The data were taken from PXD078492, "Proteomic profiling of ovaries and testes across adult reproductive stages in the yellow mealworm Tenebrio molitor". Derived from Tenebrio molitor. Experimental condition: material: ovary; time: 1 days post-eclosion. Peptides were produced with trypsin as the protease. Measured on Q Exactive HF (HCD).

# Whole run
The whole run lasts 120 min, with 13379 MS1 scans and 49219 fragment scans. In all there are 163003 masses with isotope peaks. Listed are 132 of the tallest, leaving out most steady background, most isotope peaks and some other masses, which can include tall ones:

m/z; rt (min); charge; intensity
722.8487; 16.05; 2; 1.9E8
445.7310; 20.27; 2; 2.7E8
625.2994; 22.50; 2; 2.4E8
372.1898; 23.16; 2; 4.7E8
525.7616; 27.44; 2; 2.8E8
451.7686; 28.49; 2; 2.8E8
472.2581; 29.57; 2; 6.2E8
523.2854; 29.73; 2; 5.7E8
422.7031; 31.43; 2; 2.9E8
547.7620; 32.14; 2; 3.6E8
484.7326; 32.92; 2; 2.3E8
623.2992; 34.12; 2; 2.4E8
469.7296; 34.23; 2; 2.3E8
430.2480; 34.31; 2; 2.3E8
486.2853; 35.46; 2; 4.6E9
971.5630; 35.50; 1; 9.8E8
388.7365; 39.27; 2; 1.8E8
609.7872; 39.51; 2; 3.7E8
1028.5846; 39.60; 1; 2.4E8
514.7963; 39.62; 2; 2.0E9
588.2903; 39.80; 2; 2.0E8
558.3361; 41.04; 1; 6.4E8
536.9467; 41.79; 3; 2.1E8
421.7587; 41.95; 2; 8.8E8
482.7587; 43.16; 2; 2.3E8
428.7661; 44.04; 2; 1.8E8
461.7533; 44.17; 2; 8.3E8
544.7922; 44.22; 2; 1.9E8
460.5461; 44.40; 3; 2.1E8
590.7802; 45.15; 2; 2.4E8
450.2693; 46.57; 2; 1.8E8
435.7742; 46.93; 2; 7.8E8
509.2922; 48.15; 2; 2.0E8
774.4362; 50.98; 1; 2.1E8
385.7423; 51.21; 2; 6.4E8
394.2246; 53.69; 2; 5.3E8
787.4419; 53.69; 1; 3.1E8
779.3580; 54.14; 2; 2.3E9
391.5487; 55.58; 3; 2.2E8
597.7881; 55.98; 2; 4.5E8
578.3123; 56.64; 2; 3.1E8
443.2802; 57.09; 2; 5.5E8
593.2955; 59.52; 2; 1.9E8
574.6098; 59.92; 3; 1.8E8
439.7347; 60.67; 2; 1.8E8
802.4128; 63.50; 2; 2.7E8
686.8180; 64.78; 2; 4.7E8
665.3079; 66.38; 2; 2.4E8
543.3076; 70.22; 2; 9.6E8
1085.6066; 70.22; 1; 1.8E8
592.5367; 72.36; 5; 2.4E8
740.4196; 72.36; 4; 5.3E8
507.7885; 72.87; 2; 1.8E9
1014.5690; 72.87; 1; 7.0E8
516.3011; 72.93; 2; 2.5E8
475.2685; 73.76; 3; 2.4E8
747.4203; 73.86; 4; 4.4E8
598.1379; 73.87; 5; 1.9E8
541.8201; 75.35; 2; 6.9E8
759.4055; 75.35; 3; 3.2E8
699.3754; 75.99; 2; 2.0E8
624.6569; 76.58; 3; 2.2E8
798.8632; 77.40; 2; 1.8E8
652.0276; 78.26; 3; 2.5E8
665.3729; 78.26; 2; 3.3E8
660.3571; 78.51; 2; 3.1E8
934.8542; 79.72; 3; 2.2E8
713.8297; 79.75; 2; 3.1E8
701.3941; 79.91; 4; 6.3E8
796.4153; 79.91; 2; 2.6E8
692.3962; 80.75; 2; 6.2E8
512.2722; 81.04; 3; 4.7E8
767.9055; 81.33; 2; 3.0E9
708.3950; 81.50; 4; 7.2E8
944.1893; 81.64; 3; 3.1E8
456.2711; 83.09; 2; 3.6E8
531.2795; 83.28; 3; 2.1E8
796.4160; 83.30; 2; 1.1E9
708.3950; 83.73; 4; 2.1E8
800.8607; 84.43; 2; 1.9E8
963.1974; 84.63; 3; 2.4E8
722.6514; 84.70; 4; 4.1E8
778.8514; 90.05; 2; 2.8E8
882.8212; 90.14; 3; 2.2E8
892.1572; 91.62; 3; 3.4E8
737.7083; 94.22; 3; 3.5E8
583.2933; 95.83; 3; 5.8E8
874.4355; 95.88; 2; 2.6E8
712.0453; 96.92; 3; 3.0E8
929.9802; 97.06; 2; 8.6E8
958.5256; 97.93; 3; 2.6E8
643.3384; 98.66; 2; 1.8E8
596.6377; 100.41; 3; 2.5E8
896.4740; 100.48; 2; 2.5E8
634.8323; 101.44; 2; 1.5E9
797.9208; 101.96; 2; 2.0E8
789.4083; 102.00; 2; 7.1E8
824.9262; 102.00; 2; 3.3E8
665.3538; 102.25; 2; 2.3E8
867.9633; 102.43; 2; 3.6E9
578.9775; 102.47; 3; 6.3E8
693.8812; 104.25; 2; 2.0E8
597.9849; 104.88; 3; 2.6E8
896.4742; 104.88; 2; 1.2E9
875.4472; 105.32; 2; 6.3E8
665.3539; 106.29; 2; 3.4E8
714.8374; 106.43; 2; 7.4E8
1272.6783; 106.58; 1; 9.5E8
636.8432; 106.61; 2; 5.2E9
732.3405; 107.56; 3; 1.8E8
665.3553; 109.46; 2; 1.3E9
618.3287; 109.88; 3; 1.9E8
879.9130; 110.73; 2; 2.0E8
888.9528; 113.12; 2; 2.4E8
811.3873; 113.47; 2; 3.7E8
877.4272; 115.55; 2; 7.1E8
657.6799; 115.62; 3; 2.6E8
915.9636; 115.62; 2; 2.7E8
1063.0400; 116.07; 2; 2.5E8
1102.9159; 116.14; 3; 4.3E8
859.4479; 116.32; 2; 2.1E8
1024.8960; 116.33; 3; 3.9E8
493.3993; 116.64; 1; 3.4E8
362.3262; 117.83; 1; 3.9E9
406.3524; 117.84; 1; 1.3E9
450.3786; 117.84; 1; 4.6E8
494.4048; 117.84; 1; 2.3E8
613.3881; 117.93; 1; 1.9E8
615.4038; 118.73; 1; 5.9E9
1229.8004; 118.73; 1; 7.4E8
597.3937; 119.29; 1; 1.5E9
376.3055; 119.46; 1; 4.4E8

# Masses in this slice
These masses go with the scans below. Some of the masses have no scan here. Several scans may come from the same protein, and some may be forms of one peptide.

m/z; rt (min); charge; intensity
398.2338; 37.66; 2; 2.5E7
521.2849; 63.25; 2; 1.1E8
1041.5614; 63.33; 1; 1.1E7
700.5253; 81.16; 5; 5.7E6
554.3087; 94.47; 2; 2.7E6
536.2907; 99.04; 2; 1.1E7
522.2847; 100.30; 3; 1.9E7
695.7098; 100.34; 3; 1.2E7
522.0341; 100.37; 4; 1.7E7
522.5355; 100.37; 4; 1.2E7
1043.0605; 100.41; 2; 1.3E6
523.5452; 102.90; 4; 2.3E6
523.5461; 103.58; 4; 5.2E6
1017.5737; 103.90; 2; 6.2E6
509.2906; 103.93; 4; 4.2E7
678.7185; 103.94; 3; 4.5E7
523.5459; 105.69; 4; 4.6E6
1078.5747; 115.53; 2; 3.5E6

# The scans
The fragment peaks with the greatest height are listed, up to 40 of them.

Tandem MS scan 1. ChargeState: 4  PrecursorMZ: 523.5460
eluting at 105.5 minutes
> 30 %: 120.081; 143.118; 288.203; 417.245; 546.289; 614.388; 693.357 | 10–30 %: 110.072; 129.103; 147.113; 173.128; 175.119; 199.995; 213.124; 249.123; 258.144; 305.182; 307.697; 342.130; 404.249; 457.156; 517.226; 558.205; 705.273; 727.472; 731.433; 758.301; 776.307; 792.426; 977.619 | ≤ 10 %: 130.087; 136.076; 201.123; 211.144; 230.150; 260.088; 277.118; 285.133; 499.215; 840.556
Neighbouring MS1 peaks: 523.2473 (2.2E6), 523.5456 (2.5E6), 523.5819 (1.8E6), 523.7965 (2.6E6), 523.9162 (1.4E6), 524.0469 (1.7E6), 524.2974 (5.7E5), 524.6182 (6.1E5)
Annotated peaks:
m/z 147.113: y1 +K
m/z 305.182: y3 +GT
m/z 404.249: y4 +V
m/z 614.388: y6 +PL
m/z 307.697: y6++
m/z 727.472: y7 +L
m/z 840.556: y8 +I
m/z 977.619: y9 +H
m/z 731.433: y13++
m/z 258.144: b2 +[Carbamidomethyl]-LS
m/z 517.226: b5 +GDS
m/z 129.103: y1-H2O
m/z 130.087: y1-NH3
m/z 499.215: b5-H2O
m/z 143.118: a1
m/z 230.150: a2
m/z 173.128: int SL-CO
m/z 201.123: int SL
m/z 211.144: int LP
m/z 260.088: int SGD
m/z 285.133: int FH
m/z 110.072: H immonium
m/z 120.081: F immonium
Peptide matches:
  [Carbamidomethyl]-LSGDSLTVFHHILPLVGTK, probability 50%
  LSGD[Carbamidomethyl]SLTVFHHILPLVGTK, probability 15%
Localization is not certain.
Source protein: Vitellogenin domain-containing protein (GEV33_012923, A0A8J6H863), if the peptide is right

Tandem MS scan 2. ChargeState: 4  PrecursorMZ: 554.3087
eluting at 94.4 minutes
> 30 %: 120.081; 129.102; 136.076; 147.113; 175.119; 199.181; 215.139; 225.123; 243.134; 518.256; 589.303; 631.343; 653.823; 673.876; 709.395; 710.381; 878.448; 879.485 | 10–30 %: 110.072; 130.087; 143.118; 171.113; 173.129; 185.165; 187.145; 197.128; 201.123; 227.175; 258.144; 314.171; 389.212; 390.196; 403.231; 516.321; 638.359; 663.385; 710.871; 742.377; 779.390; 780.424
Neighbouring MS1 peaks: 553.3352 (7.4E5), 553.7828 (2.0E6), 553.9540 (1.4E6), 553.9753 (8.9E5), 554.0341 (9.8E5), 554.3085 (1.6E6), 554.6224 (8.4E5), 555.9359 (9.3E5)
Annotated peaks: -
Peptide matches: not identified

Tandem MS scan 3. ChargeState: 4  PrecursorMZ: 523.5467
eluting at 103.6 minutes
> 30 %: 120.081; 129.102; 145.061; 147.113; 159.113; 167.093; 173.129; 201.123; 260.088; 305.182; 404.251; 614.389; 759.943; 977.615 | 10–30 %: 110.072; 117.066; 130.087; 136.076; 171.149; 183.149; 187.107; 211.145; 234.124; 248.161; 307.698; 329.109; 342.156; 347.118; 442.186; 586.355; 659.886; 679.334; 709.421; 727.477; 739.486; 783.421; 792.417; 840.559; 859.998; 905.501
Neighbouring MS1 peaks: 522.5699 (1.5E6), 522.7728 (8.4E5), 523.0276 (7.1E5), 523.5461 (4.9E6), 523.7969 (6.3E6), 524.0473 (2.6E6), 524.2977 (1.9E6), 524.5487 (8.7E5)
Annotated peaks:
m/z 147.113: y1 +K
m/z 248.161: y2 +T
m/z 305.182: y3 +G
m/z 404.251: y4 +V
m/z 614.389: y6 +PL
m/z 307.698: y6++
m/z 727.477: y7 +L
m/z 840.559: y8 +I
m/z 977.615: y9 +H
m/z 586.355: y10++ +H[Carbamidomethyl]
m/z 659.886: y11++ +F
m/z 709.421: y12++ +V
m/z 759.943: y13++ +T
m/z 859.998: y15++ +SL
m/z 201.123: b2 +LS
m/z 129.102: y1-H2O
m/z 130.087: y1-NH3
m/z 173.129: a2
m/z 117.066: int SG-CO
m/z 145.061: int SG
m/z 183.149: int LP-CO
m/z 211.145: int LP
m/z 260.088: int SGD
m/z 342.156: int FH[Carbamidomethyl]
m/z 347.118: int SGDS
m/z 110.072: H immonium
m/z 120.081: F immonium
Peptide matches:
  LSGDSLTVFH[Carbamidomethyl]HILPLVGTK, probability 80%
  LSGDSLTVFHH[Carbamidomethyl]ILPLVGTK, probability 5%
Localization is not certain.
Source protein: Vitellogenin domain-containing protein (GEV33_012923, A0A8J6H863)

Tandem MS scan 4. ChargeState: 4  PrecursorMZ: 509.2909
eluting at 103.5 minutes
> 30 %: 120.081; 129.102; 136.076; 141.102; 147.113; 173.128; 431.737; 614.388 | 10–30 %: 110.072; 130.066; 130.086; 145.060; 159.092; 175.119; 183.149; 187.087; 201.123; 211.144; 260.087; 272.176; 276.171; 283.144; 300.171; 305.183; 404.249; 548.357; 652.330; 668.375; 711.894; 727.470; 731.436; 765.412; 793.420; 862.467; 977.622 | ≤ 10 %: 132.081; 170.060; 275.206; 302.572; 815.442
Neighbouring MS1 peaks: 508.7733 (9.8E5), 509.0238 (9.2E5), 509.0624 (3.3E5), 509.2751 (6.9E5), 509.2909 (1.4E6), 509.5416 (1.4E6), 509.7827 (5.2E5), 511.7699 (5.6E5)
Annotated peaks:
m/z 147.113: y1 +K
m/z 305.183: y3 +GT
m/z 404.249: y4 +V
m/z 614.388: y6 +PL
m/z 727.470: y7 +L
m/z 977.622: y9 +HI
m/z 731.436: y13++
m/z 201.123: b2 +LS
m/z 129.102: y1-H2O
m/z 130.086: y1-NH3
m/z 173.128: a2
m/z 260.087: int SGD
m/z 110.072: H immonium
m/z 120.081: F immonium
Peptide matches:
  LSGDSLTVFHHILPLVGTK, probability 90%
Source protein: Vitellogenin domain-containing protein (GEV33_012923, A0A8J6H863)

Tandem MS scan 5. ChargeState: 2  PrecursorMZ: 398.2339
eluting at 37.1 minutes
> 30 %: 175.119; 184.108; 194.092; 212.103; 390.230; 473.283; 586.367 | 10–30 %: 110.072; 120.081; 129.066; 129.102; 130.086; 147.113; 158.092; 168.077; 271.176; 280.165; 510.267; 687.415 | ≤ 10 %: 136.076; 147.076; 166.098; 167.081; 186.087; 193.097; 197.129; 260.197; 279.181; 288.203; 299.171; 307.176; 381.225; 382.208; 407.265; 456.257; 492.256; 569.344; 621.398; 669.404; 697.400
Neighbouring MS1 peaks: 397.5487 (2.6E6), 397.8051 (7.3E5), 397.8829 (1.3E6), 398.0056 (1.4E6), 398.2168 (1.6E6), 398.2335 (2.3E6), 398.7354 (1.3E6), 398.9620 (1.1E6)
Annotated peaks:
m/z 147.113: y1 +K
m/z 260.197: y2 +I
m/z 407.265: y3 +F
m/z 621.398: y5 +TL
m/z 129.102: y1-H2O
m/z 130.086: y1-NH3
m/z 147.076: a2
m/z 120.081: F immonium
Peptide matches:
  SSTLFIK, probability 80%
Source protein: Vitellogenin domain-containing protein (GEV33_012923, A0A8J6H863), if the peptide is right

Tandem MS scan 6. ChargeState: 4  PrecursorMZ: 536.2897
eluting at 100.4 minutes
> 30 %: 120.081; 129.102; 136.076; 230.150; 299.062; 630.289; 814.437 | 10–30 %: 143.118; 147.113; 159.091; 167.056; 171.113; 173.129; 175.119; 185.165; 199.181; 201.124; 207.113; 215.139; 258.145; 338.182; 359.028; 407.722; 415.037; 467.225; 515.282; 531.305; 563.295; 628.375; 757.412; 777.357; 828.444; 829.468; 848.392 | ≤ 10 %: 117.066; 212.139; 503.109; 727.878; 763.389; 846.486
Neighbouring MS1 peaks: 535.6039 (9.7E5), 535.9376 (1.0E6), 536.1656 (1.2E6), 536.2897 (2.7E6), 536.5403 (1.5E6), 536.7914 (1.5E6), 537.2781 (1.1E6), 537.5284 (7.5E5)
Annotated peaks:
m/z 147.113: y1 +K
m/z 727.878: y12++
m/z 763.389: y13++ +A
m/z 171.113: b2 +VA
m/z 129.102: y1-H2O
m/z 258.145: y2-H2O
m/z 757.412: b8-H2O
m/z 143.118: a2
m/z 120.081: F immonium
Peptide matches:
  VAVLSFASLVQHSH[Carbamidomethyl]SFVEK, probability 20%
  VAVLSFASLVQH[Carbamidomethyl]SHSFVEK, probability 15%
Localization is not certain.
Source protein: Vitellogenin domain-containing protein (GEV33_012923, A0A8J6H863), if the peptide is right

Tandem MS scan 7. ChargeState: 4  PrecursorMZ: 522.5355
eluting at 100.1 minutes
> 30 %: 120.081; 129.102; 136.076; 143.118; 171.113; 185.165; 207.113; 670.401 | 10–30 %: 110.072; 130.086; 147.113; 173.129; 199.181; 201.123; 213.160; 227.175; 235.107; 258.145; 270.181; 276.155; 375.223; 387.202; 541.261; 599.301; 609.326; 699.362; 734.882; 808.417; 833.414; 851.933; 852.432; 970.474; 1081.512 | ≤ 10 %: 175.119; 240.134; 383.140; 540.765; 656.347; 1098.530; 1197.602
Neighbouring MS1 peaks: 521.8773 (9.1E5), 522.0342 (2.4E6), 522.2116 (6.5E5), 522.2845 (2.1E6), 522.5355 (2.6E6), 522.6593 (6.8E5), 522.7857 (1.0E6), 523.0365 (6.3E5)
Annotated peaks:
m/z 147.113: y1 +K
m/z 276.155: y2 +E
m/z 375.223: y3 +V
m/z 609.326: y5 +SF
m/z 833.414: y7 +SH
m/z 970.474: y8 +H
m/z 1098.530: y9 +Q
m/z 1197.602: y10 +V
m/z 599.301: y10++
m/z 699.362: y12++ +SL
m/z 734.882: y13++ +A
m/z 808.417: y14++ +F
m/z 851.933: y15++ +S
m/z 171.113: b2 +VA
m/z 270.181: b3 +V
m/z 129.102: y1-H2O
m/z 130.086: y1-NH3
m/z 258.145: y2-H2O
m/z 1081.512: y9-NH3
m/z 540.765: y9-H2O++
m/z 541.261: y9-NH3++
m/z 143.118: a2
m/z 173.129: int LS-CO
m/z 185.165: int VL-CO
m/z 201.123: int LS
m/z 207.113: int SF-CO
m/z 213.160: int VL
m/z 235.107: int SF
m/z 110.072: H immonium
m/z 120.081: F immonium
m/z 852.432: y15++ isotope
Peptide matches:
  VAVLSFASLVQHSHSFVEK with an M+2 precursor, probability 99%
Source protein: Vitellogenin domain-containing protein (GEV33_012923, A0A8J6H863)

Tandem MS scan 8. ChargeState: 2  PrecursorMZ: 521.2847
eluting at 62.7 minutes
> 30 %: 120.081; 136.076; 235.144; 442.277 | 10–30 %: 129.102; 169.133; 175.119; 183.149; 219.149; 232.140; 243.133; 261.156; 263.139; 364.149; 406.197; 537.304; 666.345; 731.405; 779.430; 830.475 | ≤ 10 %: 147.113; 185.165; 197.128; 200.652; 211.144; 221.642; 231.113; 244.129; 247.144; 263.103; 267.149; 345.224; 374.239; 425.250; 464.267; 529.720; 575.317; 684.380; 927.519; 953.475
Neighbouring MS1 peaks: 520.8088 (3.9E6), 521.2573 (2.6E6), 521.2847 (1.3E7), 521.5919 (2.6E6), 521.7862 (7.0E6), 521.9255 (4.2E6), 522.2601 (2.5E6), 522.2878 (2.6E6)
Annotated peaks:
m/z 147.113: y1 +K
m/z 261.156: y2 +N
m/z 374.239: y3 +I
m/z 537.304: y4 +Y
m/z 666.345: y5 +E
m/z 779.430: y6 +I
m/z 263.139: b2 +YV
m/z 129.102: y1-H2O
m/z 244.129: y2-NH3
m/z 235.144: a2
m/z 243.133: int IE
m/z 406.197: int IEY
m/z 136.076: Y immonium
Peptide matches:
  YVIEYINK, probability 99%
Source protein: Vitellogenin domain-containing protein (GEV33_012923, A0A8J6H863)

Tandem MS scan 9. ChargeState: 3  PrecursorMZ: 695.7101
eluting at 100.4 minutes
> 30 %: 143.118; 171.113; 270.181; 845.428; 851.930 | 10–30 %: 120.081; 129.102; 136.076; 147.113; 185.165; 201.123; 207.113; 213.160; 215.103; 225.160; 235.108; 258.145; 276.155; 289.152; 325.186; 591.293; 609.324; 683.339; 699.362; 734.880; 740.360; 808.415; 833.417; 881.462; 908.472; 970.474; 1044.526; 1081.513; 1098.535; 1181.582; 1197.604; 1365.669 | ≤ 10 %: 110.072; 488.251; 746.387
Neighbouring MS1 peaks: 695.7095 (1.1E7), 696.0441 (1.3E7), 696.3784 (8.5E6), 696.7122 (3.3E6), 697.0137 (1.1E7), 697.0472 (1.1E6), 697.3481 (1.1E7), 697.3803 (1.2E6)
Annotated peaks:
m/z 147.113: y1 +K
m/z 276.155: y2 +E
m/z 609.324: y5 +SFV
m/z 746.387: y6 +H
m/z 833.417: y7 +S
m/z 970.474: y8 +H
m/z 1098.535: y9 +Q
m/z 1197.604: y10 +V
m/z 699.362: y12++ +SL
m/z 734.880: y13++ +A
m/z 808.415: y14++ +F
m/z 851.930: y15++ +S
m/z 908.472: y16++ +L
m/z 171.113: b2 +VA
m/z 270.181: b3 +V
m/z 129.102: y1-H2O
m/z 258.145: y2-H2O
m/z 1081.513: y9-NH3
m/z 143.118: a2
m/z 185.165: int VL-CO
m/z 201.123: int LS
m/z 207.113: int SF-CO
m/z 213.160: int VL
m/z 235.108: int SF
m/z 110.072: H immonium
m/z 120.081: F immonium
Peptide matches:
  VAVLSFASLVQHSHSFVEK, probability 99%
Source protein: Vitellogenin domain-containing protein (GEV33_012923, A0A8J6H863)

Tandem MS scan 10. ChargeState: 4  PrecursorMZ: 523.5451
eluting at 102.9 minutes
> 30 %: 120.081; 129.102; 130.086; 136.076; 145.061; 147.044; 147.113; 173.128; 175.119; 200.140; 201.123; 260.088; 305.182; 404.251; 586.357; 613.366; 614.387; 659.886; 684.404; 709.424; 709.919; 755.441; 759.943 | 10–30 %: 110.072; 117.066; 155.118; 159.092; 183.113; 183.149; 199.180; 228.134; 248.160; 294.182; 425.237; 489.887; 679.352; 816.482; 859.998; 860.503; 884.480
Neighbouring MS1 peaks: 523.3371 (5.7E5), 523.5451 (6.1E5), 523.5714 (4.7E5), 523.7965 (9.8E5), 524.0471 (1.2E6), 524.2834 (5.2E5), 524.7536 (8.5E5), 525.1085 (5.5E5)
Annotated peaks:
m/z 147.113: y1 +K
m/z 248.160: y2 +T
m/z 305.182: y3 +G
m/z 404.251: y4 +V
m/z 614.387: y6 +PL
m/z 659.886: y11++
m/z 709.424: y12++ +V
m/z 759.943: y13++ +T
m/z 816.482: y14++ +L
m/z 859.998: y15++ +S
m/z 201.123: b2 +LS
m/z 129.102: y1-H2O
m/z 130.086: y1-NH3
m/z 183.113: b2-H2O
m/z 173.128: a2
m/z 117.066: int SG-CO
m/z 145.061: int SG
m/z 260.088: int SGD
m/z 110.072: H immonium
m/z 120.081: F immonium
m/z 709.919: y12++ isotope
m/z 860.503: y15++ isotope
Peptide matches:
  LSGDSLTVFHH[Carbamidomethyl]ILPLVGTK, probability 35%
  LSGDSLTVFH[Carbamidomethyl]HILPLVGTK, probability 35%
Localization is not certain.
Source protein: Vitellogenin domain-containing protein (GEV33_012923, A0A8J6H863), if the peptide is right

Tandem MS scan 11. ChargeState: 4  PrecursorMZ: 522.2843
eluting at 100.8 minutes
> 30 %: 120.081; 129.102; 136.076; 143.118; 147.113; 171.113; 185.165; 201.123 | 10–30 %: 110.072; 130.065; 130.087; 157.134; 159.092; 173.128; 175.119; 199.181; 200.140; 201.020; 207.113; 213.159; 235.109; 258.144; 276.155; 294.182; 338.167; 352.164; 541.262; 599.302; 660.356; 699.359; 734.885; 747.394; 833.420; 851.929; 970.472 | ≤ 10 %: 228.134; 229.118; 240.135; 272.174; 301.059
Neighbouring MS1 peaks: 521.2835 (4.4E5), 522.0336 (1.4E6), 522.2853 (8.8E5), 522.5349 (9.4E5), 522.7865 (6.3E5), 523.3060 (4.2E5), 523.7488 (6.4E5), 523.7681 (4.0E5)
Annotated peaks:
m/z 147.113: y1 +K
m/z 276.155: y2 +E
m/z 833.420: y7
m/z 970.472: y8 +H
m/z 599.302: y10++ +VQ
m/z 699.359: y12++ +SL
m/z 734.885: y13++ +A
m/z 851.929: y15++ +SF
m/z 171.113: b2 +VA
m/z 129.102: y1-H2O
m/z 130.087: y1-NH3
m/z 258.144: y2-H2O
m/z 541.262: y9-NH3++
m/z 143.118: a2
m/z 173.128: int LS-CO
m/z 185.165: int VL-CO
m/z 200.140: int VQ-CO
m/z 201.123: int LS
m/z 207.113: int SF-CO
m/z 213.159: int VL
m/z 228.134: int VQ
m/z 229.118: int VE
m/z 235.109: int SF
m/z 110.072: H immonium
m/z 120.081: F immonium
Peptide matches:
  VAVLSFASLVQHSHSFVEK with an M+1 precursor, probability 99%
Source protein: Vitellogenin domain-containing protein (GEV33_012923, A0A8J6H863)

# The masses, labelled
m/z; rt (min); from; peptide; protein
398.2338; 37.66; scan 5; SSTLFIK (uncertain); Vitellogenin domain-containing protein (A0A8J6H863), if the peptide is right
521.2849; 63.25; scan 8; YVIEYINK; Vitellogenin domain-containing protein (A0A8J6H863)
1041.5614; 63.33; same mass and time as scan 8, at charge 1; YVIEYINK; Vitellogenin domain-containing protein (A0A8J6H863)
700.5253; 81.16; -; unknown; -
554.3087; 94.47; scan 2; unknown; -
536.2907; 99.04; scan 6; VAVLSFASLVQHSH[Carbamidomethyl]SFVEK (only a guess); Vitellogenin domain-containing protein (A0A8J6H863), if the peptide is right
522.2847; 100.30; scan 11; VAVLSFASLVQHSHSFVEK with an M+1 precursor; Vitellogenin domain-containing protein (A0A8J6H863)
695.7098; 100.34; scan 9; VAVLSFASLVQHSHSFVEK; Vitellogenin domain-containing protein (A0A8J6H863)
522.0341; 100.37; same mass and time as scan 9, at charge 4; VAVLSFASLVQHSHSFVEK; Vitellogenin domain-containing protein (A0A8J6H863)
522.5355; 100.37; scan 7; VAVLSFASLVQHSHSFVEK with an M+2 precursor; Vitellogenin domain-containing protein (A0A8J6H863)
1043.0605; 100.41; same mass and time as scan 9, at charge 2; VAVLSFASLVQHSHSFVEK; Vitellogenin domain-containing protein (A0A8J6H863)
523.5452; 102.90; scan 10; LSGDSLTVFHH[Carbamidomethyl]ILPLVGTK (only a guess); Vitellogenin domain-containing protein (A0A8J6H863), if the peptide is right
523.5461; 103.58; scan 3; LSGDSLTVFH[Carbamidomethyl]HILPLVGTK (site uncertain); Vitellogenin domain-containing protein (A0A8J6H863)
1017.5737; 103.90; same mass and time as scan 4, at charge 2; LSGDSLTVFHHILPLVGTK; Vitellogenin domain-containing protein (A0A8J6H863)
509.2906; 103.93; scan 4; LSGDSLTVFHHILPLVGTK; Vitellogenin domain-containing protein (A0A8J6H863)
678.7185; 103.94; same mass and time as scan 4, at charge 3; LSGDSLTVFHHILPLVGTK; Vitellogenin domain-containing protein (A0A8J6H863)
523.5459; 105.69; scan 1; [Carbamidomethyl]-LSGDSLTVFHHILPLVGTK (uncertain); Vitellogenin domain-containing protein (A0A8J6H863), if the peptide is right
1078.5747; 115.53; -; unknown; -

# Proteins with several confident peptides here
- Scans 3, 4, 7, 8, 9 and 11: 3 peptides of Vitellogenin domain-containing protein (GEV33_012923, A0A8J6H863). These scans cover residues 1785-1803, 1862-1880 and 1911-1918 of its 4800 residues. Scans 1, 5, 6 and 10 may belong here too.